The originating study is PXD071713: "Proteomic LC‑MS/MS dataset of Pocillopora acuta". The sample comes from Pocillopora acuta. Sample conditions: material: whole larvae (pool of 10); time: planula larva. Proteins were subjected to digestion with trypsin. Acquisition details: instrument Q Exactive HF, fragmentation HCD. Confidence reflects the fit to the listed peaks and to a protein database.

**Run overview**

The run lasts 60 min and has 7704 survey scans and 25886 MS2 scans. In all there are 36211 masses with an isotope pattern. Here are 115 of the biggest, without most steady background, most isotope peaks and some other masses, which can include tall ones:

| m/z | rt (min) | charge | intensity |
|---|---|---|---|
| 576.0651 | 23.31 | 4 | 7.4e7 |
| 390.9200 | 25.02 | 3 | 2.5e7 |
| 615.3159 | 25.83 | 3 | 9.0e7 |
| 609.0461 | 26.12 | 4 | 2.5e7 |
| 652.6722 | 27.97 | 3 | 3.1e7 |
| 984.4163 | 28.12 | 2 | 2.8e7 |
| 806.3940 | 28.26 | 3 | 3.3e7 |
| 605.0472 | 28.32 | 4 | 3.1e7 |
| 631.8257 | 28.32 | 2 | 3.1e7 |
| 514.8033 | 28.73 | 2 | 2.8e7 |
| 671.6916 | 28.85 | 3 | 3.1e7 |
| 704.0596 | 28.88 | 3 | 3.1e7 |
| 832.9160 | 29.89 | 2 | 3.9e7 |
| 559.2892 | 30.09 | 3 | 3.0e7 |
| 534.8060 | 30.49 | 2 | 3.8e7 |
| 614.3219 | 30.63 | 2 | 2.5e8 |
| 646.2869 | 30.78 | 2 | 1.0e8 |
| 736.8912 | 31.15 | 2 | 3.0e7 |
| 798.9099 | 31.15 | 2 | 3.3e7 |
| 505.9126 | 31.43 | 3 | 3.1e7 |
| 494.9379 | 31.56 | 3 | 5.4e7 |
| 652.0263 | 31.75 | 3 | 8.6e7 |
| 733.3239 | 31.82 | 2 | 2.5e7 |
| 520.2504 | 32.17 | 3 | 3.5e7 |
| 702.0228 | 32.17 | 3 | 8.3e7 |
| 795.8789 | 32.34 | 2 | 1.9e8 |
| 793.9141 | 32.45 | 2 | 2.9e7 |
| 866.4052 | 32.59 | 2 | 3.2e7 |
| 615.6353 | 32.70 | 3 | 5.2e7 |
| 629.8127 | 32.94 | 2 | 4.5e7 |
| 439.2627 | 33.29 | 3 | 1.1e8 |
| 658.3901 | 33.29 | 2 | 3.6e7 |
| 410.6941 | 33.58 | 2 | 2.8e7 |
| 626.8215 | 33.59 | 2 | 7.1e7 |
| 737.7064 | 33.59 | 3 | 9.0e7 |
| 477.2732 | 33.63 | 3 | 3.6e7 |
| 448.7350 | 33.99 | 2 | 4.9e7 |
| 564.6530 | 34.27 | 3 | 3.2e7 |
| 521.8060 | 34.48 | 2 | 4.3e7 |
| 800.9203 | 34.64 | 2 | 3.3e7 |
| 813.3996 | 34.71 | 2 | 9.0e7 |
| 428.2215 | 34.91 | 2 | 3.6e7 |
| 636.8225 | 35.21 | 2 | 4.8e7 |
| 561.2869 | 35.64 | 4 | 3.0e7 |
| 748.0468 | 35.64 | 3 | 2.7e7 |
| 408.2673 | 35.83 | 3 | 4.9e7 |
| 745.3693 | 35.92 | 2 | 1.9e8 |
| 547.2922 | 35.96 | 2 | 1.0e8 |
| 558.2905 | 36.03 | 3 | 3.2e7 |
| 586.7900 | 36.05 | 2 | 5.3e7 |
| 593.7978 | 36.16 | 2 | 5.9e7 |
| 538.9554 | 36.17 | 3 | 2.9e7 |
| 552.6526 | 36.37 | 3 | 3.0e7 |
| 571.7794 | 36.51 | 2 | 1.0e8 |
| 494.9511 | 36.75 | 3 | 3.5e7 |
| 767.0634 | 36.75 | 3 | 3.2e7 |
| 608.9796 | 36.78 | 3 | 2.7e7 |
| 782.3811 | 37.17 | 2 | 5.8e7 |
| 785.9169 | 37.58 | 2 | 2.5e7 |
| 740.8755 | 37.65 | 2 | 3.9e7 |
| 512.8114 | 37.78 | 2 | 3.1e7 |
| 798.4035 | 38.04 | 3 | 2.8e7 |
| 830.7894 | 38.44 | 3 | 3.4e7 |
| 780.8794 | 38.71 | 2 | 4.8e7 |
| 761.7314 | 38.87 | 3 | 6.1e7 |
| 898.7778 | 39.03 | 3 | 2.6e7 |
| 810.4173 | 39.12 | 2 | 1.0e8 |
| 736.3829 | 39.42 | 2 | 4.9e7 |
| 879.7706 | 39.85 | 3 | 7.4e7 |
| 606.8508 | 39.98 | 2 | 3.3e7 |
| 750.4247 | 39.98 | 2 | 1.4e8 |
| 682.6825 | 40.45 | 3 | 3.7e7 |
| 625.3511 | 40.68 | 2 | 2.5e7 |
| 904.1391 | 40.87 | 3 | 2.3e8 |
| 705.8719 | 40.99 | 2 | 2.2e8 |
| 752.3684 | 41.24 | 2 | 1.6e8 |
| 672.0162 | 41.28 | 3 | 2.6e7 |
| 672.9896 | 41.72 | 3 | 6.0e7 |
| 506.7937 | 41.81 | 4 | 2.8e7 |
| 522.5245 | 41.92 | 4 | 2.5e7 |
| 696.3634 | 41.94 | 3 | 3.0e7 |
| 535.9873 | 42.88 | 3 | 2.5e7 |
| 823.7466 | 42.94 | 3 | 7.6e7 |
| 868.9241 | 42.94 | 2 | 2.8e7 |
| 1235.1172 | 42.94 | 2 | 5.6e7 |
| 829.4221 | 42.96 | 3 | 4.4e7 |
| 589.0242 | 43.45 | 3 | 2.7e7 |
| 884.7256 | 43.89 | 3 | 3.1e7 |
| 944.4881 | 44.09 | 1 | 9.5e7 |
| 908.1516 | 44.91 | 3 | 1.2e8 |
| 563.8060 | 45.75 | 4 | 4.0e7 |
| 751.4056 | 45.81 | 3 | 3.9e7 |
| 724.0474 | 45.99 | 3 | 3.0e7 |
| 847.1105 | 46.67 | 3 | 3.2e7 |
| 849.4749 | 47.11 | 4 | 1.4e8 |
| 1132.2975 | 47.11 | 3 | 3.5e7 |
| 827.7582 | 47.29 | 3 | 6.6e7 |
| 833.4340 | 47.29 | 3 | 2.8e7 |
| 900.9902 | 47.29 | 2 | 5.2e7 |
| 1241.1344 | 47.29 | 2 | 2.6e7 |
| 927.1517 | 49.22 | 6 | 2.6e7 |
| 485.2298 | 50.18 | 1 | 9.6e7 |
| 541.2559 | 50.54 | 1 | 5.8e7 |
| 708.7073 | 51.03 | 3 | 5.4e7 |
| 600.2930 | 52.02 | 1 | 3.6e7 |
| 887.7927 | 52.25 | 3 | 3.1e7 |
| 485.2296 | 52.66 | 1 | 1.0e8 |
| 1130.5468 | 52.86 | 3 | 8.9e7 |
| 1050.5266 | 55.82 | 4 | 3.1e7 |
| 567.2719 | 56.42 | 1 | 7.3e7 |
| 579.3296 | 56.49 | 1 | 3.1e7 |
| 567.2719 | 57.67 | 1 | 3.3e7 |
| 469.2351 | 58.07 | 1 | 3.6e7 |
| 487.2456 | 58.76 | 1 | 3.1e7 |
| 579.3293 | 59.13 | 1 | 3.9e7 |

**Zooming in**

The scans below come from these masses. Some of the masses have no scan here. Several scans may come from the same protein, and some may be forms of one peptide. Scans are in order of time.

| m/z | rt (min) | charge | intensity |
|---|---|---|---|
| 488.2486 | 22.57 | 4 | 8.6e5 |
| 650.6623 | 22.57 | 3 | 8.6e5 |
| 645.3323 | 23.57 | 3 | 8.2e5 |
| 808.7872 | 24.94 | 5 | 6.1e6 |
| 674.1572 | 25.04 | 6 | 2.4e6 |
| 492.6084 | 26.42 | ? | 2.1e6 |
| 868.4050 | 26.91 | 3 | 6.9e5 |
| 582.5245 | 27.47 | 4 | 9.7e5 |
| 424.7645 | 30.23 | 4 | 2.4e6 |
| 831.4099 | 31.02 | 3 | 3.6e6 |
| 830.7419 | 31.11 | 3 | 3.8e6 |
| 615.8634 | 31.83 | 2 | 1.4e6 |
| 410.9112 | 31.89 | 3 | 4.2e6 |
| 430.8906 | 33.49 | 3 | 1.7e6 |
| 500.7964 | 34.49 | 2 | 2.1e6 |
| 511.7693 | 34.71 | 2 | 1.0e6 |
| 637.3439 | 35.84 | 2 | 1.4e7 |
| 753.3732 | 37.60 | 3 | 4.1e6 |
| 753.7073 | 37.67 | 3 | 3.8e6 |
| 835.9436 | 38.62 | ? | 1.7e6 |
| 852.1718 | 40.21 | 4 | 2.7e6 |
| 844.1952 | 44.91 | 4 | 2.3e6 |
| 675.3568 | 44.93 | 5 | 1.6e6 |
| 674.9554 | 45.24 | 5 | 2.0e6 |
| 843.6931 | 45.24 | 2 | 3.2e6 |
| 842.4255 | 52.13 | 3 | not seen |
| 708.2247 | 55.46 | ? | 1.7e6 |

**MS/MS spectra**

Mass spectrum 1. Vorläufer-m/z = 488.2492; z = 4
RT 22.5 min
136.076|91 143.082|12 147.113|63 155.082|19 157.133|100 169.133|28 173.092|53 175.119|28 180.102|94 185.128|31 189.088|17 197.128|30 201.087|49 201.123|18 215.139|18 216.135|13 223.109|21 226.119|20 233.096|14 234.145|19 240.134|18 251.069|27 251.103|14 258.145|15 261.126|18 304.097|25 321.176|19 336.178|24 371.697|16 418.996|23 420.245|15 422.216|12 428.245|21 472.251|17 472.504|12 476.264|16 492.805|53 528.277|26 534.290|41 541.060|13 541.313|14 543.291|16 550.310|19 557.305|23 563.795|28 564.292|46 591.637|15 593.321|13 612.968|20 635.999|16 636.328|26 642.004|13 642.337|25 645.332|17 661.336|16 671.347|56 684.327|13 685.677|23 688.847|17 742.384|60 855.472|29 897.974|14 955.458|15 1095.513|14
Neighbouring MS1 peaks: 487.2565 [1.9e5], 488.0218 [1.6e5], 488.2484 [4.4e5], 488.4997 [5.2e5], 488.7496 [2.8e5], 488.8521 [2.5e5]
Shortlist:
  LM[Oxidation]ANKSYAAEIAHNVSSK, confident
Fragment matches:
| m/z | ion |
|---|---|
| 136.076 | immonium Y |
| 147.113 | y(1) |
| 742.384 | y(7) |
| 671.347 | y(6) |
| 534.290 | y(5) |
| 197.128 | b(2)-CH4SO |
| 855.472 | y(8) |
| 563.795 | y(11)^2 |
| 636.328 | y(12)-H2O^2 |
| 528.277 | y(10)^2 |
| 336.178 | y(6)^2 |
| 428.245 | y(8)^2 |
| 612.968 | y(17)^3 |
| 234.145 | y(2) |
| 321.176 | y(3) |
| 261.126 | b(2) |
| 688.847 | y(13)^2 |
| 645.332 | y(12)^2 |
| 472.251 | precursor-CH4SO^4 |
| 371.697 | y(7)^2 |
| 661.336 | b(6) |
| 420.245 | y(4) |
| 1095.513 | b(10) |
| 216.135 | y(2)-H2O |
| 472.504 | precursor-CH4SO^4 iso1 |
| 422.216 | int. AHNV |

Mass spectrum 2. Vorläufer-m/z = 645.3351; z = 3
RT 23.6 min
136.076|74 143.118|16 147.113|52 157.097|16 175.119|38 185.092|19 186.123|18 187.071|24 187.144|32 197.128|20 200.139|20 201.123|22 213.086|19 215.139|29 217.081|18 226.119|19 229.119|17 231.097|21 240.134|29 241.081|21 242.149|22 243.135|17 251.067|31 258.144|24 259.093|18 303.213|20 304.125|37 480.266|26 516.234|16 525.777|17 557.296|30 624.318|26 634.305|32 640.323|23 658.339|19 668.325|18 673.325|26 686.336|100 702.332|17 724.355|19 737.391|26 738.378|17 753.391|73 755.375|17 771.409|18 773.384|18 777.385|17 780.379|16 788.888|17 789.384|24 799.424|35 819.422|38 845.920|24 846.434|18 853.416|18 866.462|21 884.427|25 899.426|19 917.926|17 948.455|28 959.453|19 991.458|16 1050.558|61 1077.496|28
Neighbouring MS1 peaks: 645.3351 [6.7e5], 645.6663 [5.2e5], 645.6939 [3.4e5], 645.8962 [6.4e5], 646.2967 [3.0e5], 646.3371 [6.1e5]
Shortlist:
  FKGQYLM[Oxidation]PSIGYGSNKK, probable
Fragment matches:
| m/z | ion |
|---|---|
| 136.076 | immonium Y |
| 753.391 | y(7) |
| 1050.558 | y(10) |
| 147.113 | y(1) |
| 240.134 | int. SIG-H2O |
| 737.391 | b(6) |
| 624.318 | b(5) |
| 884.427 | b(7) |
| 258.144 | int. SIG |
| 866.462 | y(8) |
| 773.384 | b(14)^2 |
| 525.777 | y(10)^2 |

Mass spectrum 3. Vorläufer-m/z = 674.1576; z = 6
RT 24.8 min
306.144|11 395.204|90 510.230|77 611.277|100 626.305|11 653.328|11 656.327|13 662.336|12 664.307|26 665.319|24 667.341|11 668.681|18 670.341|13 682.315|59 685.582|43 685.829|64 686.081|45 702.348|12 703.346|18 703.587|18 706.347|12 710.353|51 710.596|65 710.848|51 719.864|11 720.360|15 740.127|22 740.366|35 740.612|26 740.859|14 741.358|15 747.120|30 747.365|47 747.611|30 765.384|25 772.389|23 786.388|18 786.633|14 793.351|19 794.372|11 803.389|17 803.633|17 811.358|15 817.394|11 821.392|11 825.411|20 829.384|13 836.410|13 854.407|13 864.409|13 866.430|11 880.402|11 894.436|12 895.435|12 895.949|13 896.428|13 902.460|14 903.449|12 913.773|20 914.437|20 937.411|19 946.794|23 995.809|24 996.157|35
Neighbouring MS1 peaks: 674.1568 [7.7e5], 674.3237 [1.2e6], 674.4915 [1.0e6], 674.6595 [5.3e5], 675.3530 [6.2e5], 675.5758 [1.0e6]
Shortlist:
  HLIQSADENKDGKLSEEEIAQHHEVFVGSEATDYGR selected as M+1, probable
Fragment matches:
| m/z | ion |
|---|---|
| 611.277 | y(5) |
| 395.204 | y(3) |
| 510.230 | y(4) |
| 682.315 | y(6) |
| 710.353 | b(13)-NH3^2 |
| 664.307 | y(6)-H2O |
| 765.384 | b(7) |
| 995.809 | b(26)^3 |
| 946.794 | b(25)^3 |
| 913.773 | b(24)^3 |
| 937.411 | y(9)-H2O |
| 793.351 | y(7)-H2O |
| 811.358 | y(7) |
| 895.435 | b(8) iso1 |
| 894.436 | b(8) |
| 306.144 | y(5)^2 |
| 626.305 | b(11)^2 |

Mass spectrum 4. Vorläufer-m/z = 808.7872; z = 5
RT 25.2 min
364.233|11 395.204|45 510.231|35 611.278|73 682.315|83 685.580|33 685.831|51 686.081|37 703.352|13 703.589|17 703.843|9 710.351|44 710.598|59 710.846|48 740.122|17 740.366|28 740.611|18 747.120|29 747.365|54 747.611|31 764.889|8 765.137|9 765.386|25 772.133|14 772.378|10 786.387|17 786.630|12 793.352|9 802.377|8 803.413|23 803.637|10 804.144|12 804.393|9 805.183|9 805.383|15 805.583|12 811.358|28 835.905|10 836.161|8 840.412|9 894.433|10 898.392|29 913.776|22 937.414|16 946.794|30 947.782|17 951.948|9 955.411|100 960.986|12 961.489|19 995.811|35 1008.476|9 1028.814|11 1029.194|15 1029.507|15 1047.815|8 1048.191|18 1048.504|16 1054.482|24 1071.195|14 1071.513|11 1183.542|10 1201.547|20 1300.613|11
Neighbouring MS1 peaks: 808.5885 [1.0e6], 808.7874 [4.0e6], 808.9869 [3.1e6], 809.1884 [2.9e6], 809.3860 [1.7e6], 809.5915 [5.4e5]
Shortlist:
  HLIQSADENKDGKLSEEEIAQHHEVFVGSEATDYGR selected as M+1, probable
Fragment matches:
| m/z | ion |
|---|---|
| 955.411 | y(9) |
| 682.315 | y(6) |
| 611.278 | y(5) |
| 710.846 | b(13)-NH3^2 iso1 |
| 395.204 | y(3) |
| 710.351 | b(13)-NH3^2 |
| 995.811 | b(26)^3 |
| 510.231 | y(4) |
| 946.794 | b(25)^3 |
| 898.392 | y(8) |
| 811.358 | y(7) |
| 765.386 | b(7) |
| 1054.482 | y(10) |
| 913.776 | b(24)^3 |
| 1201.547 | y(11) |
| 805.383 | precursor-NH3^5 iso1 |
| 805.583 | precursor-NH3^5 iso2 |
| 364.233 | b(3) |
| 1300.613 | y(12) |
| 1183.542 | y(11)-H2O |
| 894.433 | b(8) |
| 951.948 | y(17)^2 |
| 805.183 | precursor-NH3^5 |
| 793.352 | y(7)-H2O |
| 1008.476 | b(9) |

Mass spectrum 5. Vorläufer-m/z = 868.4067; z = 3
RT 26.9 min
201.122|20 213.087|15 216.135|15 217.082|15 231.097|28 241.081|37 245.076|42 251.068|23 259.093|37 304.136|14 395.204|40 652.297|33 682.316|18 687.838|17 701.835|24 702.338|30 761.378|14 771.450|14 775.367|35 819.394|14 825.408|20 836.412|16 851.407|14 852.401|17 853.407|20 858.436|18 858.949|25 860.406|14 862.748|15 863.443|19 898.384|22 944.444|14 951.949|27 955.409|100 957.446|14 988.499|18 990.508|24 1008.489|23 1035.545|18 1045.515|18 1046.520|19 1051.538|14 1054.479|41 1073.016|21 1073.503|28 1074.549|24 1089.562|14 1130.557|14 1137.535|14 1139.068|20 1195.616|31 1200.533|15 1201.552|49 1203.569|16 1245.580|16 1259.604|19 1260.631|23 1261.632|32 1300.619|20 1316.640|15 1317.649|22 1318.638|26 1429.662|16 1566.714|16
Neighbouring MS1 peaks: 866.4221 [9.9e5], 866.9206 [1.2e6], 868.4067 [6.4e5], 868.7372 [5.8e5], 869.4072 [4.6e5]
Shortlist:
  LSEEEIAQHHEVFVGSEATDYGR, confident
Fragment matches:
| m/z | ion |
|---|---|
| 955.409 | y(9) |
| 1201.552 | y(11) |
| 1054.479 | y(10) |
| 395.204 | y(3) |
| 775.367 | b(13)^2 |
| 652.297 | b(11)^2 |
| 702.338 | b(12)^2 iso1 |
| 951.949 | y(17)^2 |
| 701.835 | b(12)^2 |
| 1008.489 | y(18)^2 |
| 898.384 | y(8) |
| 1073.016 | y(19)^2 |
| 201.122 | b(2) |
| 1300.619 | y(12) |
| 853.407 | b(15)^2 |
| 682.316 | y(6) |
| 852.401 | y(15)^2 |
| 1245.580 | y(22)^2 |
| 1566.714 | y(14) |
| 1429.662 | y(13) |
| 1137.535 | y(20)^2 |

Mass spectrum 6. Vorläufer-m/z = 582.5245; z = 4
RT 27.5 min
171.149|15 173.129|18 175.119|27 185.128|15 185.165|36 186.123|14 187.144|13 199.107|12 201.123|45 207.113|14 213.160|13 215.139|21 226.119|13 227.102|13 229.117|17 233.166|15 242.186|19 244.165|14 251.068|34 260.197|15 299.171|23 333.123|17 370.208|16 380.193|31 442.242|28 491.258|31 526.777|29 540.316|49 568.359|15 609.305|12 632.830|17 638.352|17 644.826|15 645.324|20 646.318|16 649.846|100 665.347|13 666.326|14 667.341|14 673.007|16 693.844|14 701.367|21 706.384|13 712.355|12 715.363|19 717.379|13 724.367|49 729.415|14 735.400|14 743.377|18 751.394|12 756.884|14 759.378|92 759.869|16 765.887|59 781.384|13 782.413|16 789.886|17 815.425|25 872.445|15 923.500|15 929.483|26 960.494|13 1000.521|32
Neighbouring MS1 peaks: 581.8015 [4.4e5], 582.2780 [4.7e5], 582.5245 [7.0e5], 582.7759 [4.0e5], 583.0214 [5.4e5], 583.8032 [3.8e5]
Shortlist:
  ATYGPEEMGDDADEESKKLLK selected as M+1, likely
Fragment matches:
| m/z | ion |
|---|---|
| 724.367 | y(13)^2 |
| 715.363 | y(13)-H2O^2 |
| 242.186 | y(2)-H2O |
| 789.886 | y(14)^2 |
| 260.197 | y(2) |
| 187.144 | y(3)^2 |

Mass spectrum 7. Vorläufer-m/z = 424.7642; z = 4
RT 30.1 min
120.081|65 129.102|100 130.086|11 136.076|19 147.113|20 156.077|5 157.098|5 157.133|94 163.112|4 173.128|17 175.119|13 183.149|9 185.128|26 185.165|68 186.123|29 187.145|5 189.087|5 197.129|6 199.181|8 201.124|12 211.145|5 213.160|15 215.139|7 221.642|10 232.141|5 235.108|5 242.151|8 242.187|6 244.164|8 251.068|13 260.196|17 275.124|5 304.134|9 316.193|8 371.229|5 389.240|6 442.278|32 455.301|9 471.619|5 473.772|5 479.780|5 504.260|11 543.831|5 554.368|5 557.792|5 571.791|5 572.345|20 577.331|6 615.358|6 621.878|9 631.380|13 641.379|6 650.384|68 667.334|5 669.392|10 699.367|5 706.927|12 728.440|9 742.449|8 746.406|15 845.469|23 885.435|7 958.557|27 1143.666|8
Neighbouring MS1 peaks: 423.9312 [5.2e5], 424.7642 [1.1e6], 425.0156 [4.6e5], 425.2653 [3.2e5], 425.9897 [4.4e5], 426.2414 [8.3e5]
Shortlist:
  VIAIGVGKLVDNKELK, confident
Fragment matches:
| m/z | ion |
|---|---|
| 129.102 | y(1)-H2O |
| 650.384 | y(12)^2 |
| 185.165 | a(2) |
| 958.557 | y(8) |
| 845.469 | y(7) |
| 147.113 | y(1) |
| 572.345 | y(10)^2 |
| 260.196 | y(2) |
| 746.406 | y(6) |
| 213.160 | b(2) |
| 631.380 | y(5) |
| 706.927 | y(13)^2 |
| 130.086 | y(1)-NH3 |
| 621.878 | y(11)^2 |
| 742.449 | y(14)^2 |
| 1143.666 | y(10) |
| 316.193 | y(5)^2 |
| 242.151 | int. AIG |
| 641.379 | y(12)-H2O^2 |
| 242.187 | y(2)-H2O |
| 389.240 | y(3) |
| 371.229 | y(3)-H2O |
| 479.780 | y(8)^2 |
| 543.831 | y(9)^2 |
| 471.619 | y(13)^3 |

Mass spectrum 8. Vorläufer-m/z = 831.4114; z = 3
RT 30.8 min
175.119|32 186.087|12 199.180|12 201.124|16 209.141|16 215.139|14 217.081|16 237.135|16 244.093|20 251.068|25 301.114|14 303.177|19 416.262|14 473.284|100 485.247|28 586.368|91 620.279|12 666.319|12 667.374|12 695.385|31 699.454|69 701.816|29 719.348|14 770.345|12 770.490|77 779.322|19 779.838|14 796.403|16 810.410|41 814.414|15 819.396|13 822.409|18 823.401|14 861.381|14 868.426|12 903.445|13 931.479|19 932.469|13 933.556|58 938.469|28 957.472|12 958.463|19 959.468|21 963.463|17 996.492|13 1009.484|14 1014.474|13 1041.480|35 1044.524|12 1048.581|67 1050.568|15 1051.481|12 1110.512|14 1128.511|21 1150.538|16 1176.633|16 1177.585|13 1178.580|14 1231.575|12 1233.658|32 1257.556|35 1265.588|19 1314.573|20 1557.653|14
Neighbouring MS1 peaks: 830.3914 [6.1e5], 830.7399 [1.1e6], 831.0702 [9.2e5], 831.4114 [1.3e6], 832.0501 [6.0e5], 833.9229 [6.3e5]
Shortlist:
  AGAERPIDQCSEGQDYAIIGIQR selected as M+2, probable
Fragment matches:
| m/z | ion |
|---|---|
| 473.284 | y(4) |
| 586.368 | y(5) |
| 770.490 | y(7) |
| 699.454 | y(6) |
| 1048.581 | y(9) |
| 933.556 | y(8) |
| 810.410 | b(8) |
| 1041.480 | b(10) |
| 1257.556 | b(12) |
| 175.119 | y(1) |
| 1233.658 | y(11) |
| 695.385 | b(7) |
| 485.247 | b(5) |
| 938.469 | b(9) |
| 1128.511 | b(11) |
| 244.093 | int. DQ |
| 1314.573 | b(13) |
| 303.177 | y(2) |
| 1176.633 | y(10) |
| 217.081 | int. SE |
| 416.262 | y(3) |
| 1557.653 | b(15) |
| 301.114 | int. GQD |
| 620.279 | b(12)-H2O^2 |
| 186.087 | int. GQ |

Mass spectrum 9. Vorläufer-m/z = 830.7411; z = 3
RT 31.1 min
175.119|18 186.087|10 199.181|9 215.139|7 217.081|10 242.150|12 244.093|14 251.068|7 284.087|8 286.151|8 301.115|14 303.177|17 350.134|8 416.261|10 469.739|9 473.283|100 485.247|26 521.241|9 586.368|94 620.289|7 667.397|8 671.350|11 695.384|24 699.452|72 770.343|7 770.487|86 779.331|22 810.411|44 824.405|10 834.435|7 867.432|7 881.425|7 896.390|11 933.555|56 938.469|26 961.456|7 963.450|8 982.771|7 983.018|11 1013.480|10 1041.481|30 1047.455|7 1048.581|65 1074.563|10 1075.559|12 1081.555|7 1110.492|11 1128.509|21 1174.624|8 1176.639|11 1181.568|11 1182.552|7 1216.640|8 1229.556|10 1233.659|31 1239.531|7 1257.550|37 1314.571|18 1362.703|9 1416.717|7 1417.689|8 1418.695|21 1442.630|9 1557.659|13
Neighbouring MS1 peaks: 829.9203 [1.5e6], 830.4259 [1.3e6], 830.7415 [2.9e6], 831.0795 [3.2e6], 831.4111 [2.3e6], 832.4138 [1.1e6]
Shortlist:
  AGAERPIDQCSEGQDYAIIGIQR, probable
Fragment matches:
| m/z | ion |
|---|---|
| 473.283 | y(4) |
| 586.368 | y(5) |
| 770.487 | y(7) |
| 699.452 | y(6) |
| 1048.581 | y(9) |
| 933.555 | y(8) |
| 810.411 | b(8) |
| 1257.550 | b(12) |
| 1233.659 | y(11) |
| 1041.481 | b(10) |
| 938.469 | b(9) |
| 485.247 | b(5) |
| 695.384 | b(7) |
| 779.331 | b(15)^2 |
| 1128.509 | b(11) |
| 175.119 | y(1) |
| 1314.571 | b(13) |
| 303.177 | y(2) |
| 301.115 | int. GQD |
| 244.093 | int. DQ |
| 1557.659 | b(15) |
| 242.150 | int. IQ |
| 1110.492 | b(11)-H2O |
| 896.390 | b(17)^2 |
| 1176.639 | y(10) |
| 1181.568 | y(21)^2 |
| 1229.556 | a(12) |
| 217.081 | int. SE |
| 1013.480 | a(10) |
| 186.087 | int. GQ |
| 416.261 | y(3) |
| 469.739 | b(9)^2 |
| 1362.703 | y(12) |
| 1442.630 | b(14) |
| 521.241 | b(10)^2 |
| 286.151 | y(2)-NH3 |
| 1216.640 | y(11)-NH3 |
| 350.134 | int. DYA |
| 1239.531 | b(12)-H2O |

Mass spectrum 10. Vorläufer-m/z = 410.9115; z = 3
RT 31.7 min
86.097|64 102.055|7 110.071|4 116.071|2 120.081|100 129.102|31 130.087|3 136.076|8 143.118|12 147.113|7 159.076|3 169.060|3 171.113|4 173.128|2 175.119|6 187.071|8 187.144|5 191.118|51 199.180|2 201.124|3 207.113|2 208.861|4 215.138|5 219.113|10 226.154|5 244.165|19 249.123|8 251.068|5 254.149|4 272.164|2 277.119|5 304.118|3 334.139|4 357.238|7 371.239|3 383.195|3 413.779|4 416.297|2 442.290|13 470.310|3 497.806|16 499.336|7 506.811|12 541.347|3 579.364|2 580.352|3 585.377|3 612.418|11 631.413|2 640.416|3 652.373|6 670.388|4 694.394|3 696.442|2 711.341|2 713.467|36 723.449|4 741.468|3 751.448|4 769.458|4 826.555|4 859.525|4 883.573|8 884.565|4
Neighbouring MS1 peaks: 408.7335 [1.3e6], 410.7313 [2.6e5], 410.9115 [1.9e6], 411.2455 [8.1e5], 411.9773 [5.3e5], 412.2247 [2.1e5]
Shortlist:
  AFEGITLRVPK, confident
Fragment matches:
| m/z | ion |
|---|---|
| 120.081 | immonium F |
| 86.097 | immonium L/I |
| 191.118 | a(2) |
| 713.467 | y(6) |
| 129.102 | y(1)-H2O |
| 244.165 | y(2) |
| 497.806 | y(9)-H2O^2 |
| 442.290 | y(8)^2 |
| 143.118 | int. GI-CO |
| 506.811 | y(9)^2 |
| 612.418 | y(5) |
| 219.113 | b(2) |
| 249.123 | int. FE-CO |
| 883.573 | y(8) |
| 187.071 | int. EG |
| 102.055 | immonium E |
| 357.238 | y(6)^2 |
| 147.113 | y(1) |
| 499.336 | y(4) |
| 277.119 | int. FE |
| 187.144 | int. IT-CO |
| 215.138 | int. IT |
| 226.154 | y(2)-H2O |
| 334.139 | int. FEG |
| 413.779 | y(7)^2 |
| 171.113 | int. GI |
| 826.555 | y(7) |
| 159.076 | int. EG-CO |
| 130.087 | y(1)-NH3 |
| 470.310 | int. TLRV |
| 169.060 | int. EG-H2O |
| 371.239 | int. TLR |
| 696.442 | y(6)-NH3 |

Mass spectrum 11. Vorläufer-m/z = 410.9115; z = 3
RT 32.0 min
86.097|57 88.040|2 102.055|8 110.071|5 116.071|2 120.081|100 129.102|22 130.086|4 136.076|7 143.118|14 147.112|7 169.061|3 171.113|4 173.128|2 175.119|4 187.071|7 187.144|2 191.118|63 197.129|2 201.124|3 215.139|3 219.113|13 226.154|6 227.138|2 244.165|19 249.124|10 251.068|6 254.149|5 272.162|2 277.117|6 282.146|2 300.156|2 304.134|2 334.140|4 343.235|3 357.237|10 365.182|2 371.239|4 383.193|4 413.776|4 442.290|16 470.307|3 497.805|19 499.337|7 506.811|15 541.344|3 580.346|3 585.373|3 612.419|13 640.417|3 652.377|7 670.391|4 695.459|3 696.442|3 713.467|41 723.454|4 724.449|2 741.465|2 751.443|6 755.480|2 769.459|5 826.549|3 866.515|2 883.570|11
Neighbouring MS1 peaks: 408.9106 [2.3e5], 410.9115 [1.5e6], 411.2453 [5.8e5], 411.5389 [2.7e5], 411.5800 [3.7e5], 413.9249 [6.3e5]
The same precursor as scan 10 and at about the same time. Recurring here: scan 10's y(5), y(6), y(6)^2, y(7), y(7)^2, y(8), y(8)^2 and y(9)^2.
Shortlist:
  AFEGITLRVPK, confident
Fragment matches:
| m/z | ion |
|---|---|
| 120.081 | immonium F |
| 191.118 | a(2) |
| 86.097 | immonium L/I |
| 713.467 | y(6) |
| 129.102 | y(1)-H2O |
| 244.165 | y(2) |
| 497.805 | y(9)-H2O^2 |
| 442.290 | y(8)^2 |
| 506.811 | y(9)^2 |
| 143.118 | int. GI-CO |
| 612.419 | y(5) |
| 219.113 | b(2) |
| 883.570 | y(8) |
| 249.124 | int. FE-CO |
| 357.237 | y(6)^2 |
| 102.055 | immonium E |
| 147.112 | y(1) |
| 187.071 | int. EG |
| 499.337 | y(4) |
| 226.154 | y(2)-H2O |
| 277.117 | int. FE |
| 254.149 | int. GIT-H2O |
| 371.239 | int. TLR |
| 413.776 | y(7)^2 |
| 171.113 | int. GI |
| 130.086 | y(1)-NH3 |
| 334.140 | int. FEG |
| 343.235 | y(3) |
| 169.061 | int. EG-H2O |
| 215.139 | int. IT |
| 580.346 | y(10)^2 |
| 695.459 | y(6)-H2O |
| 826.549 | y(7) |
| 470.307 | int. TLRV |
| 696.442 | y(6)-NH3 |
| 272.162 | int. GIT |
| 187.144 | int. IT-CO |
| 300.156 | int. EGI |
| 282.146 | int. EGI-H2O |
| 227.138 | y(2)-NH3 |
| 197.129 | int. VP |

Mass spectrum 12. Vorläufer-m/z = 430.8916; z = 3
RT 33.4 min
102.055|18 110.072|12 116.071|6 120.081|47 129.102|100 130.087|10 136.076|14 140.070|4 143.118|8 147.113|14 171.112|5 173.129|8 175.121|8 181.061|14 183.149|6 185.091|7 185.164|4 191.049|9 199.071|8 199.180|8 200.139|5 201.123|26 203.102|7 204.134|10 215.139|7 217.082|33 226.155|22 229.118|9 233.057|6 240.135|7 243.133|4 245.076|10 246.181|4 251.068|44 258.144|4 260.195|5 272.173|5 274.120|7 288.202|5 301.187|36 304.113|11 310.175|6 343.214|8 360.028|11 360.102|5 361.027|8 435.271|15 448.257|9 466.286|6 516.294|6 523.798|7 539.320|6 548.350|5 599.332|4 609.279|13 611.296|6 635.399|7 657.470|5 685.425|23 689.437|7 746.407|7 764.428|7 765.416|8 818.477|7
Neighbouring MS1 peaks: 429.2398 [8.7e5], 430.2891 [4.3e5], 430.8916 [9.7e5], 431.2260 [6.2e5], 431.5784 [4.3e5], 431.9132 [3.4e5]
Shortlist:
  DCSWIPKELAK selected as M+1, possible
Fragment matches:
| m/z | ion |
|---|---|
| 129.102 | y(1)-H2O |
| 201.123 | y(2)-NH3 |
| 685.425 | y(6) |
| 102.055 | immonium E |
| 147.113 | y(1) |
| 130.087 | y(1)-NH3 |
| 191.049 | a(2) |
| 343.214 | y(6)^2 |
| 200.139 | y(2)-H2O |

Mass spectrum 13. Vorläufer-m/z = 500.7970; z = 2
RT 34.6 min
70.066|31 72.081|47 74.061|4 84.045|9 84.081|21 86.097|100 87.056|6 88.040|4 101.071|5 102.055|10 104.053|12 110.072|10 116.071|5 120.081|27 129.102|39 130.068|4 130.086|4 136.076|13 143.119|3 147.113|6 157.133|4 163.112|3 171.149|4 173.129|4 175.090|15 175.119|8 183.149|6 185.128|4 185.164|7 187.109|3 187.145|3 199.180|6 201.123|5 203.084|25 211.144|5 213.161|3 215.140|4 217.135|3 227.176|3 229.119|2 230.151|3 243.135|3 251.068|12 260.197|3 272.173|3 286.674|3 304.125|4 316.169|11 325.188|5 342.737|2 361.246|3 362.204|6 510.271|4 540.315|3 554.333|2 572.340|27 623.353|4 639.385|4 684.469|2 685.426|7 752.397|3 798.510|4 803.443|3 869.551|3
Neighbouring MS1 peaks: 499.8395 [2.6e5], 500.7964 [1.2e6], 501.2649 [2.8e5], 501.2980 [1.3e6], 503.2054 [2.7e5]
Shortlist:
  MALLPINTK, confident
Fragment matches:
| m/z | ion |
|---|---|
| 86.097 | immonium L/I |
| 129.102 | y(1)-H2O |
| 70.066 | immonium P |
| 572.340 | y(5) |
| 203.084 | b(2) |
| 84.081 | immonium K-NH3 |
| 175.090 | a(2) |
| 104.053 | immonium M |
| 316.169 | b(3) |
| 685.426 | y(6) |
| 362.204 | y(3) |
| 199.180 | int. LL-CO |
| 87.056 | immonium N |
| 183.149 | int. LP-CO |
| 147.113 | y(1) |
| 211.144 | int. LP |
| 325.188 | int. PIN |
| 74.061 | immonium T |
| 185.128 | int. AL |
| 798.510 | y(7) |
| 639.385 | b(6) |
| 157.133 | int. AL-CO |
| 130.086 | y(1)-NH3 |
| 286.674 | y(5)^2 |
| 869.551 | y(8) |
| 227.176 | int. LL |
| 230.151 | y(2)-H2O |
| 554.333 | y(5)-H2O |

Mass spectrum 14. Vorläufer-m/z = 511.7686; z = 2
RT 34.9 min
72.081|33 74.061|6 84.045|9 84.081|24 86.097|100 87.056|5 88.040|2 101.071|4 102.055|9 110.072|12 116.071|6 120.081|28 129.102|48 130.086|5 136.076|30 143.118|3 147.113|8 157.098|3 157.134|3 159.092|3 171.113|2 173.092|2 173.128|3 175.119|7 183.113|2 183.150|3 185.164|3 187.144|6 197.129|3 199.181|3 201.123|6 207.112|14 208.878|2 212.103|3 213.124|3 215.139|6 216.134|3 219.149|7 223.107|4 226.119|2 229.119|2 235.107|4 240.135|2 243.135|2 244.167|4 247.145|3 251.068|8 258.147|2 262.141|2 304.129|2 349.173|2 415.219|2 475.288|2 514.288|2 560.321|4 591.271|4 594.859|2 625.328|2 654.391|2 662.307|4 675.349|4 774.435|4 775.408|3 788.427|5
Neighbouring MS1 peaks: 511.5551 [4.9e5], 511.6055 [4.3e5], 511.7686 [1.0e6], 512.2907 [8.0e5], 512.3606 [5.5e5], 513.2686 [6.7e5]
Shortlist:
  AYLDWNLK, probable
Fragment matches:
| m/z | ion |
|---|---|
| 86.097 | immonium L/I |
| 129.102 | y(1)-H2O |
| 136.076 | immonium Y |
| 84.081 | immonium K-NH3 |
| 207.112 | a(2) |
| 147.113 | y(1) |
| 130.086 | y(1)-NH3 |
| 788.427 | y(6) |
| 87.056 | immonium N |
| 235.107 | b(2) |
| 675.349 | y(5) |
| 560.321 | y(4) |
| 159.092 | immonium W |
| 88.040 | immonium D |

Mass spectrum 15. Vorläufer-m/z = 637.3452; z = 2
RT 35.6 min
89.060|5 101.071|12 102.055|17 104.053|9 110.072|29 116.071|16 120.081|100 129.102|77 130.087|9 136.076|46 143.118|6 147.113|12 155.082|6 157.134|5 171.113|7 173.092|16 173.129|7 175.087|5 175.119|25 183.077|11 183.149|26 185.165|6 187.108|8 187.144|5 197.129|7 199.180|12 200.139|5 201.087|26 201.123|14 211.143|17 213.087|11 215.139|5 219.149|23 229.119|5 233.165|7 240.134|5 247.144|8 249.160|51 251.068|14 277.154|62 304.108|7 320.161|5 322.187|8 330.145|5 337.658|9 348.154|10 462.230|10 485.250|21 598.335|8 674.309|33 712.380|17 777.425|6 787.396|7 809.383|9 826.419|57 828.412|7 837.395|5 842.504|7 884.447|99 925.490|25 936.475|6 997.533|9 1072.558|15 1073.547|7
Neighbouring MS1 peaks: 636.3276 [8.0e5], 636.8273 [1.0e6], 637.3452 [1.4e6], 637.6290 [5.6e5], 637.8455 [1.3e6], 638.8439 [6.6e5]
Shortlist: unassigned
Several fragments fit a peptide of similar m/z: EAFVNNIYFR [z=2] - y(1) 175.119, b(2) 201.087, y(2) 322.187, b(3) 348.154, y(3) 485.250, y(4) 598.335, y(5) 712.380, y(6) 826.419, y(7) 925.490, y(8) 1072.558

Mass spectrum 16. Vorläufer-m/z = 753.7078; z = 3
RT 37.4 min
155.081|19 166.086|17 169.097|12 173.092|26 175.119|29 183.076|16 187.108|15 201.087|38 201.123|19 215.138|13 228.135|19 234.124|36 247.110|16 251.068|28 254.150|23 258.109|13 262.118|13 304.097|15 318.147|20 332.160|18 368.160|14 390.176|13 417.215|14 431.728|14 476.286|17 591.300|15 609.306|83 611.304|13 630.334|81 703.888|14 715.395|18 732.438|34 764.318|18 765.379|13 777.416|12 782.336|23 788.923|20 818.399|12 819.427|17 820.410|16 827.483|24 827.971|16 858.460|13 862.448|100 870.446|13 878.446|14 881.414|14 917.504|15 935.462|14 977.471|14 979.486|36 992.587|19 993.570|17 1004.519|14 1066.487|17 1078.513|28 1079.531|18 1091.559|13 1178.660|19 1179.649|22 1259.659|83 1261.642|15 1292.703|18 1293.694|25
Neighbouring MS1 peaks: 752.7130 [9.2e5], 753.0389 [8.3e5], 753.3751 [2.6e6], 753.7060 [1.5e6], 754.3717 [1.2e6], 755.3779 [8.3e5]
Shortlist:
  NFQEYFGLPASGKLDDSTIR selected as M+1, confident
Fragment matches:
| m/z | ion |
|---|---|
| 1259.659 | y(12) |
| 630.334 | y(12)^2 |
| 234.124 | a(2) |
| 175.119 | y(1) |
| 1078.513 | b(9)-H2O |
| 788.923 | y(15)^2 |
| 715.395 | y(14)^2 |
| 819.427 | y(7) |
| 476.286 | y(4) |
| 591.300 | y(5) |
| 1004.519 | y(9) |
| 368.160 | int. YFG |
| 262.118 | b(2) |
| 390.176 | b(3) |
| 870.446 | y(16)^2 |
| 1091.559 | y(10) |

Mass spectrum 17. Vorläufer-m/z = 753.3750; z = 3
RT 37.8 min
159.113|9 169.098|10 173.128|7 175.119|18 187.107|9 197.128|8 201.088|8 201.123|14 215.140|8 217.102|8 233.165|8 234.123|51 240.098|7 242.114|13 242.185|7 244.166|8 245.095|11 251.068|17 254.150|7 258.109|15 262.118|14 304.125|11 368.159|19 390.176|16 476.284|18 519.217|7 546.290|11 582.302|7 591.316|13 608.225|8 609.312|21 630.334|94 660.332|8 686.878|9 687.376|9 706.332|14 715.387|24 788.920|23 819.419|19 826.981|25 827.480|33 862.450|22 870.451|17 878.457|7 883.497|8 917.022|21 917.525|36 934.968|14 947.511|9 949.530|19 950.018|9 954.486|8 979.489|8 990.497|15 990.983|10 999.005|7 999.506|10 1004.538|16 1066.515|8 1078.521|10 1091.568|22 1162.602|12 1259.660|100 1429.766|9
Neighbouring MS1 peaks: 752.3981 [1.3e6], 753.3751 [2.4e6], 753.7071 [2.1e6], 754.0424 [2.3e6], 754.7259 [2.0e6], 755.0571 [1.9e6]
Shortlist:
  NFQEYFGLPASGKLDDSTIR, confident
Fragment matches:
| m/z | ion |
|---|---|
| 1259.660 | y(12) |
| 630.334 | y(12)^2 |
| 234.123 | a(2) |
| 715.387 | y(14)^2 |
| 788.920 | y(15)^2 |
| 1091.568 | y(10) |
| 368.159 | int. YFG |
| 819.419 | y(7) |
| 476.284 | y(4) |
| 175.119 | y(1) |
| 870.451 | y(16)^2 |
| 1004.538 | y(9) |
| 390.176 | b(3) |
| 990.497 | y(18)-NH3^2 |
| 258.109 | int. QE |
| 262.118 | b(2) |
| 706.332 | y(6) |
| 934.968 | y(17)^2 |
| 591.316 | y(5) |
| 1162.602 | y(11) |
| 245.095 | b(2)-NH3 |
| 546.290 | y(10)^2 |
| 169.098 | int. PA |
| 999.506 | y(18)^2 iso1 |
| 1429.766 | y(14) |
| 686.878 | y(13)^2 |
| 687.376 | y(13)^2 iso1 |
| 947.511 | y(8) |
| 197.128 | int. TI-H2O |
| 215.140 | int. TI |
| 519.217 | b(4) |
| 242.185 | int. KL |
| 240.098 | int. QE-H2O |
| 999.005 | y(18)^2 |

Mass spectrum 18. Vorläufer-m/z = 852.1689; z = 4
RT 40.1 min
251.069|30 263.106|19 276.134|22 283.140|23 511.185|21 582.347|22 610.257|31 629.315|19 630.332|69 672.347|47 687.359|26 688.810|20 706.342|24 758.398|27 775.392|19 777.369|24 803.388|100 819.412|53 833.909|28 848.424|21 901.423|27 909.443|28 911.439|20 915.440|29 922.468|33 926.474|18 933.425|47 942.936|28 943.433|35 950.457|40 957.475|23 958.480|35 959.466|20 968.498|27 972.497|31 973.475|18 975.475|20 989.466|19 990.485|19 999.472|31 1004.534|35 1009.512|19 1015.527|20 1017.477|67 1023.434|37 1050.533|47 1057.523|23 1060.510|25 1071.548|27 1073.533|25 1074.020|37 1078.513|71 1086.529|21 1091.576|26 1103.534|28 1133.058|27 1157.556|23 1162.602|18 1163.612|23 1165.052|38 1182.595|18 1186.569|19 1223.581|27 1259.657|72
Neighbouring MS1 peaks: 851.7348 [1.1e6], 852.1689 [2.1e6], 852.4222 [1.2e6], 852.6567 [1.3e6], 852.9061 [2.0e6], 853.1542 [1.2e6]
Relative to scan 17, this peptide measures about 1147.54 Da heavier. Recurring here: scan 17's y(6), y(7), y(9), y(10), y(11), y(12) and y(12)^2.
Shortlist:
  SGNHDVPTAIRNFQEYFGLPASGKLDDSTIR, probable
Fragment matches:
| m/z | ion |
|---|---|
| 1259.657 | y(12) |
| 630.332 | y(12)^2 |
| 1017.477 | b(18)^2 |
| 819.412 | y(7) |
| 1074.020 | b(19)^2 |
| 1004.534 | y(9) |
| 610.257 | b(6) |
| 915.440 | b(16)^2 |
| 833.909 | b(15)^2 |
| 1091.576 | y(10) |
| 706.342 | y(6) |
| 1163.612 | y(11) iso1 |
| 511.185 | b(5) |
| 990.485 | y(18)-NH3^2 |
| 926.474 | y(17)-NH3^2 |
| 1162.602 | y(11) |

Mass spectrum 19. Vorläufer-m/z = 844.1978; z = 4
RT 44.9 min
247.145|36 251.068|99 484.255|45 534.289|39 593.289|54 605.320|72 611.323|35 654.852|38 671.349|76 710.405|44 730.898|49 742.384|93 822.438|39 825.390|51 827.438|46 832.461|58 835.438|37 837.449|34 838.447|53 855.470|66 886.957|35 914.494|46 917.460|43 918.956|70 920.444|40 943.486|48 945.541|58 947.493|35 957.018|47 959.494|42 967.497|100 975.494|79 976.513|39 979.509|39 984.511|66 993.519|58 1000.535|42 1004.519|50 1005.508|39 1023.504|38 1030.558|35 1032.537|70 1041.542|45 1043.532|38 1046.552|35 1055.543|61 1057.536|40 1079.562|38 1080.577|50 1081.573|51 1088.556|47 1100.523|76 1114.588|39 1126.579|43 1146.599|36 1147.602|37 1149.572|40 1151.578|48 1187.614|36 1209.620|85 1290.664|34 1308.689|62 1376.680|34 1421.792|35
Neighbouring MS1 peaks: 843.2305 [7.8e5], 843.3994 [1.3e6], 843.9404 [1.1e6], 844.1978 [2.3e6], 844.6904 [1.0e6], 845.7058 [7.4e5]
Shortlist:
  FVIHNVQELEVLLM[Oxidation]ANKSYAAEIAHNVSSK selected as M+3, confident
Fragment matches:
| m/z | ion |
|---|---|
| 967.497 | b(8) |
| 742.384 | y(7) |
| 1209.620 | b(10) |
| 975.494 | y(18)^2 |
| 671.349 | y(6) |
| 605.320 | b(10)^2 |
| 1032.537 | b(18)-H2O^2 |
| 918.956 | y(17)^2 |
| 855.470 | y(8) |
| 984.511 | y(9) |
| 1308.689 | b(11) |
| 1055.543 | y(10) |
| 832.461 | b(14)-H2O^2 |
| 838.447 | b(7) |
| 1081.573 | y(20)^2 |
| 1080.577 | b(9) |
| 1004.519 | y(27)^3 |
| 827.438 | precursor-CH4SO^4 |
| 484.255 | b(8)^2 |
| 1041.542 | b(18)^2 |
| 710.405 | b(6) |
| 1126.579 | y(11) |
| 1114.588 | b(19)-NH3^2 |
| 534.289 | y(5) |
| 654.852 | b(11)^2 |
| 1023.504 | y(19)-NH3^2 |
| 247.145 | b(2) |
| 611.323 | b(5) |
| 886.957 | y(17)-CH4SO^2 |
| 1046.552 | b(28)^3 |
| 1421.792 | b(12) |
| 1376.680 | y(13) |
| 1290.664 | b(11)-H2O |
| 837.449 | y(8)-H2O |

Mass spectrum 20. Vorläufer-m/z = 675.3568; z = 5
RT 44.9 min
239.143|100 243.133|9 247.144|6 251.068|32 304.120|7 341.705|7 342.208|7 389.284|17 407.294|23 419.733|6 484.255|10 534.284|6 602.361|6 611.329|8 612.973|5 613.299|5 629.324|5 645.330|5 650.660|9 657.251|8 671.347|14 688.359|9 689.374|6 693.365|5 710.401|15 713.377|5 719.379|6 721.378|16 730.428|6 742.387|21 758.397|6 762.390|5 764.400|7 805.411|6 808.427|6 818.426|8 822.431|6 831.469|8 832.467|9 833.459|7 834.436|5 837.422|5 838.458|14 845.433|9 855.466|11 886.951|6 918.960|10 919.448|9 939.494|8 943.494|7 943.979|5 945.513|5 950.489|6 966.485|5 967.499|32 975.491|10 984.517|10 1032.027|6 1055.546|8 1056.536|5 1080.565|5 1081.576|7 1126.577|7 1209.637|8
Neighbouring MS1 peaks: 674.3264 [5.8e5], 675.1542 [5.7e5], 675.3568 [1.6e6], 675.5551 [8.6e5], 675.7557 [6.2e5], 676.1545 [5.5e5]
Shortlist:
  FVIHNVQELEVLLM[Oxidation]ANKSYAAEIAHNVSSK selected as M+2, confident
Fragment matches:
| m/z | ion |
|---|---|
| 967.499 | b(8) |
| 742.387 | y(7) |
| 721.378 | y(20)^3 |
| 710.401 | b(6) |
| 838.458 | b(7) |
| 671.347 | y(6) |
| 855.466 | y(8) |
| 484.255 | b(8)^2 |
| 984.517 | y(9) |
| 975.491 | y(18)^2 |
| 918.960 | y(17)^2 |
| 688.359 | y(19)^3 |
| 243.133 | int. EL |
| 650.660 | y(18)^3 |
| 845.433 | y(16)^2 |
| 1055.546 | y(10) |
| 611.329 | b(5) |
| 1209.637 | b(10) |
| 764.400 | y(21)^3 |
| 943.494 | y(18)-CH4SO^2 |
| 1081.576 | y(20)^2 |
| 1126.577 | y(11) |
| 886.951 | y(17)-CH4SO^2 |
| 247.144 | b(2) |
| 950.489 | b(8)-NH3 |
| 1032.027 | y(19)^2 |
| 419.733 | b(7)^2 |
| 534.284 | y(5) |
| 612.973 | y(17)^3 |
| 645.330 | y(12)^2 |
| 966.485 | y(9)-H2O |
| 693.365 | b(6)-NH3 |

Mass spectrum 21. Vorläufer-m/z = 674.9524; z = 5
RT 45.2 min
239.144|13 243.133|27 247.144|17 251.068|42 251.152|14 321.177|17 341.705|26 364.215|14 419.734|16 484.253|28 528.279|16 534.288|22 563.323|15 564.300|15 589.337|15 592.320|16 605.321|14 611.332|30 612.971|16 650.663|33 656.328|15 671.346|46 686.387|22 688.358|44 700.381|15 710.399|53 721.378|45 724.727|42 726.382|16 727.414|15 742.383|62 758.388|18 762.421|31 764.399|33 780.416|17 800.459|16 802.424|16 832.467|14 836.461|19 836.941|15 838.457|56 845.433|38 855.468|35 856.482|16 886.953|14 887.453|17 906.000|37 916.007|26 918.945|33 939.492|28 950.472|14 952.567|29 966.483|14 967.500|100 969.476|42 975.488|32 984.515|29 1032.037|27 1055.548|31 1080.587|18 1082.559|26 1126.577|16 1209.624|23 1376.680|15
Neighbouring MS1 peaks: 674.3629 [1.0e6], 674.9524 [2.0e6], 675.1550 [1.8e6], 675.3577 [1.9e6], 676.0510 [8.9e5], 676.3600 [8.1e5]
Compared with scan 1, the neutral mass is about 1420.76 Da heavier. The peaks in common include that scan's y(3), y(5), y(6), y(7), y(8), y(10)^2 and y(17)^3.
Shortlist:
  FVIHNVQELEVLLM[Oxidation]ANKSYAAEIAHNVSSK, confident
Fragment matches:
| m/z | ion |
|---|---|
| 967.500 | b(8) |
| 742.383 | y(7) |
| 838.457 | b(7) |
| 710.399 | b(6) |
| 671.346 | y(6) |
| 721.378 | y(20)^3 |
| 688.358 | y(19)^3 |
| 845.433 | y(16)^2 |
| 855.468 | y(8) |
| 650.663 | y(18)^3 |
| 764.399 | y(21)^3 |
| 918.945 | y(17)^2 |
| 975.488 | y(18)^2 |
| 1055.548 | y(10) |
| 611.332 | b(5) |
| 984.515 | y(9) |
| 484.253 | b(8)^2 |
| 243.133 | int. EL |
| 1032.037 | y(19)^2 |
| 1209.624 | b(10) |
| 534.288 | y(5) |
| 1080.587 | b(9) |
| 321.177 | y(3) |
| 887.453 | y(17)-CH4SO^2 iso1 |
| 247.144 | b(2) |
| 612.971 | y(17)^3 |
| 1126.577 | y(11) |
| 528.279 | y(10)^2 |
| 419.734 | b(7)^2 |
| 1376.680 | y(13) |
| 886.953 | y(17)-CH4SO^2 |
| 950.472 | b(8)-NH3 |
| 251.152 | int. IH |
| 605.321 | b(10)^2 |

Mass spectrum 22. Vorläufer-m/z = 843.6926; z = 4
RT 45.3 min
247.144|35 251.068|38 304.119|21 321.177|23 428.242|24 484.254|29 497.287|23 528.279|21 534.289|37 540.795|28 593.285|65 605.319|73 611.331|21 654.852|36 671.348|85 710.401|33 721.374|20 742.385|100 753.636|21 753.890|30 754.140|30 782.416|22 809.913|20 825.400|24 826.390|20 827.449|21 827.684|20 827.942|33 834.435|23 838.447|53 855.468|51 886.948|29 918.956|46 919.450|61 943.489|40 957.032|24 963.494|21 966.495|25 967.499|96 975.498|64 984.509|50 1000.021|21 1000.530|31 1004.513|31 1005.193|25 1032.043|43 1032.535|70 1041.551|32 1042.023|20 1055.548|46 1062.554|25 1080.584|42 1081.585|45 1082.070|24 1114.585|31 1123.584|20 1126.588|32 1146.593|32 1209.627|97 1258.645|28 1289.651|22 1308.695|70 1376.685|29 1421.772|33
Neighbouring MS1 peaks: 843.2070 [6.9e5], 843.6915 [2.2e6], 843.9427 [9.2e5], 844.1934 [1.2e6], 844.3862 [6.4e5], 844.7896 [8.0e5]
Shortlist:
  FVIHNVQELEVLLM[Oxidation]ANKSYAAEIAHNVSSK selected as M+1, confident
Fragment matches:
| m/z | ion |
|---|---|
| 742.385 | y(7) |
| 1209.627 | b(10) |
| 967.499 | b(8) |
| 671.348 | y(6) |
| 605.319 | b(10)^2 |
| 1308.695 | b(11) |
| 975.498 | y(18)^2 |
| 919.450 | y(17)^2 iso1 |
| 855.468 | y(8) |
| 984.509 | y(9) |
| 1055.548 | y(10) |
| 918.956 | y(17)^2 |
| 1081.585 | b(9) iso1 |
| 1032.043 | y(19)^2 |
| 1080.584 | b(9) |
| 943.489 | y(18)-CH4SO^2 |
| 534.289 | y(5) |
| 654.852 | b(11)^2 |
| 247.144 | b(2) |
| 710.401 | b(6) |
| 1421.772 | b(12) |
| 1041.551 | b(18)^2 |
| 1126.588 | y(11) |
| 1004.513 | y(27)^3 |
| 1114.585 | b(19)-NH3^2 |
| 753.890 | y(27)^4 iso1 |
| 754.140 | y(27)^4 iso2 |
| 886.948 | y(17)-CH4SO^2 |
| 484.254 | b(8)^2 |
| 1376.685 | y(13) |
| 540.795 | b(9)^2 |
| 1258.645 | b(22)^2 |
| 966.495 | y(9)-H2O |
| 428.242 | y(8)^2 |
| 321.177 | y(3) |
| 497.287 | b(4) |
| 1289.651 | y(12) |
| 528.279 | y(10)^2 |
| 611.331 | b(5) |
| 753.636 | y(27)^4 |
| 721.374 | y(20)^3 |
| 809.913 | y(15)^2 |

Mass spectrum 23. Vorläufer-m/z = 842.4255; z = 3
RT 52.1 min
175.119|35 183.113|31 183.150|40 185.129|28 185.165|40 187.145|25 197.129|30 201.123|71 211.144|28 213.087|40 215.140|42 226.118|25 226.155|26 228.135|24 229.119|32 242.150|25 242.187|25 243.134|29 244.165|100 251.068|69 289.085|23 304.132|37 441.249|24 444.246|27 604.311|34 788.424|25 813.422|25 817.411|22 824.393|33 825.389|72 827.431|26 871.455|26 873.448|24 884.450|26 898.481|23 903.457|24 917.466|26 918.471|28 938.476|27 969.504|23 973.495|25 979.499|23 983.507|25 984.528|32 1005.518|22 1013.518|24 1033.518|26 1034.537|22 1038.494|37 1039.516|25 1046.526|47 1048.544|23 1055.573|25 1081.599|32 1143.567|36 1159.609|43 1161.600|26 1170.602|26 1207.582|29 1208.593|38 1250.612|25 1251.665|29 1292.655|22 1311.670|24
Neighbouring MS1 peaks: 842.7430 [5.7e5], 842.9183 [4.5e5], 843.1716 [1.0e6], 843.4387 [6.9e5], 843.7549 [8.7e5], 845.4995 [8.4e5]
Shortlist:
  FKGPAPPGDGNPDIIEEAIYFFK selected as M+3, probable
Fragment matches:
| m/z | ion |
|---|---|
| 1046.526 | y(8) |
| 1159.609 | y(9) |
| 1038.494 | b(11) |
| 604.311 | y(4) |
| 918.471 | y(7) iso1 |
| 917.466 | y(7) |
| 788.424 | y(6) |
| 441.249 | y(3) |

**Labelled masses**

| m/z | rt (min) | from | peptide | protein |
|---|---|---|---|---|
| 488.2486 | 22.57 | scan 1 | LM[Oxidation]ANKSYAAEIAHNVSSK | 60S ribosomal protein L32 (A0A3M6U1Q6) |
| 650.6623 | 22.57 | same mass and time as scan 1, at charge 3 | LM[Oxidation]ANKSYAAEIAHNVSSK | 60S ribosomal protein L32 (A0A3M6U1Q6) |
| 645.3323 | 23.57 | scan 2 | FKGQYLM[Oxidation]PSIGYGSNKK | 60S ribosomal protein L32 (A0A3M6U1Q6) |
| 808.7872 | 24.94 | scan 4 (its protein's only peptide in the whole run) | HLIQSADENKDGKLSEEEIAQHHEVFVGSEATDYGR selected as M+1 | Reticulocalbin-3 (A0AAU9VVY2) (rests on one peptide) |
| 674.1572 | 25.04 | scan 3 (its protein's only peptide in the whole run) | HLIQSADENKDGKLSEEEIAQHHEVFVGSEATDYGR selected as M+1 | Reticulocalbin-3 (A0AAU9VVY2) (rests on one peptide) |
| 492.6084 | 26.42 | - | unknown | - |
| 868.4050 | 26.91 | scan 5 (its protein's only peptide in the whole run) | LSEEEIAQHHEVFVGSEATDYGR | Reticulocalbin-3 (A0AAU9VVY2) (rests on one peptide) |
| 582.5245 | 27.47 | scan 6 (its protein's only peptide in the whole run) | ATYGPEEMGDDADEESKKLLK selected as M+1 (uncertain) | Reticulocalbin-3 (A0AAU9VVY2), if the peptide is right (rests on one peptide) |
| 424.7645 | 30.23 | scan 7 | VIAIGVGKLVDNKELK | VWFA domain-containing protein (A0A3M6TE67) |
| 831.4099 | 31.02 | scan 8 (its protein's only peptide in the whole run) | AGAERPIDQCSEGQDYAIIGIQR selected as M+2 | VWFC domain-containing protein (A0AAU9WUU3) (rests on one peptide) |
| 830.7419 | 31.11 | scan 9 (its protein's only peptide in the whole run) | AGAERPIDQCSEGQDYAIIGIQR | VWFC domain-containing protein (A0AAU9WUU3) (rests on one peptide) |
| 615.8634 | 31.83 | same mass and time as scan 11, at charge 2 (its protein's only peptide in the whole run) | AFEGITLRVPK | 2Fe-2S ferredoxin-type domain-containing protein (A0AAU9VTH5) (rests on one peptide) |
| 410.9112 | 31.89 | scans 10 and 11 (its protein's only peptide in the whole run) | AFEGITLRVPK | 2Fe-2S ferredoxin-type domain-containing protein (A0AAU9VTH5) (rests on one peptide) |
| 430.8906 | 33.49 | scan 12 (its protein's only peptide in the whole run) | DCSWIPKELAK selected as M+1 (uncertain) | ShKT domain-containing protein (A0A3M6USJ8), if the peptide is right (rests on one peptide) |
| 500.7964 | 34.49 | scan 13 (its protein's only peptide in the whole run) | MALLPINTK | Actin-related protein 2/3 complex subunit 3 (A0A3M6TSA8) (rests on one peptide) |
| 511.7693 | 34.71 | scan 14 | AYLDWNLK | VWFA domain-containing protein (A0A3M6TE67) |
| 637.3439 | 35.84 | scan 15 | unknown | - |
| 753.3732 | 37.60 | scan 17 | NFQEYFGLPASGKLDDSTIR | Peptidase metallopeptidase domain-containing protein (A0A3M6TPP5) |
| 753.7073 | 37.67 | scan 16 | NFQEYFGLPASGKLDDSTIR selected as M+1 | Peptidase metallopeptidase domain-containing protein (A0A3M6TPP5) |
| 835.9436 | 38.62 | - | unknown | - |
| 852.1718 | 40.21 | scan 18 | SGNHDVPTAIRNFQEYFGLPASGKLDDSTIR | Peptidase metallopeptidase domain-containing protein (A0A3M6TPP5) |
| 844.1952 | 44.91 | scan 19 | FVIHNVQELEVLLM[Oxidation]ANKSYAAEIAHNVSSK selected as M+3 | 60S ribosomal protein L32 (A0A3M6U1Q6) |
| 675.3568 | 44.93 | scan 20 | FVIHNVQELEVLLM[Oxidation]ANKSYAAEIAHNVSSK selected as M+2 | 60S ribosomal protein L32 (A0A3M6U1Q6) |
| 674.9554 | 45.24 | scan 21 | FVIHNVQELEVLLM[Oxidation]ANKSYAAEIAHNVSSK | 60S ribosomal protein L32 (A0A3M6U1Q6) |
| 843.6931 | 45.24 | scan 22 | FVIHNVQELEVLLM[Oxidation]ANKSYAAEIAHNVSSK selected as M+1 | 60S ribosomal protein L32 (A0A3M6U1Q6) |
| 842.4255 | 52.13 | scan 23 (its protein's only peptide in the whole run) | FKGPAPPGDGNPDIIEEAIYFFK selected as M+3 | Actin-related protein 2/3 complex subunit 3 (A0A3M6TSA8) (rests on one peptide) |
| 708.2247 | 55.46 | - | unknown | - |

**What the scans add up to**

- Scans 1, 2, 19, 20, 21 and 22: 3 peptides of 60S ribosomal protein L32 (pdam_00015136, A0A3M6U1Q6, Pocillopora damicornis). These scans cover residues 47-63 and 75-104 of its 133 residues.
- Scans 3, 4 and 5: 2 peptides of Reticulocalbin-3 (PMEA_00022152, A0AAU9VVY2, Pocillopora meandrina). These scans cover residues 276-311 of its 319 residues. Scan 6 may belong here too.
- Scans 7 and 14: 2 peptides of VWFA domain-containing protein (pdam_00008052, A0A3M6TE67, Pocillopora damicornis). These scans cover residues 259-266 and 347-362 of its 523 residues.
- Scans 13 and 23: 2 peptides of Actin-related protein 2/3 complex subunit 3 (pdam_00018873, A0A3M6TSA8, Pocillopora damicornis). These scans cover residues 17-48 of its 153 residues.
- Scans 16, 17 and 18: 2 peptides of Peptidase metallopeptidase domain-containing protein (pdam_00016088, A0A3M6TPP5, Pocillopora damicornis). These scans cover residues 39-69 of its 641 residues.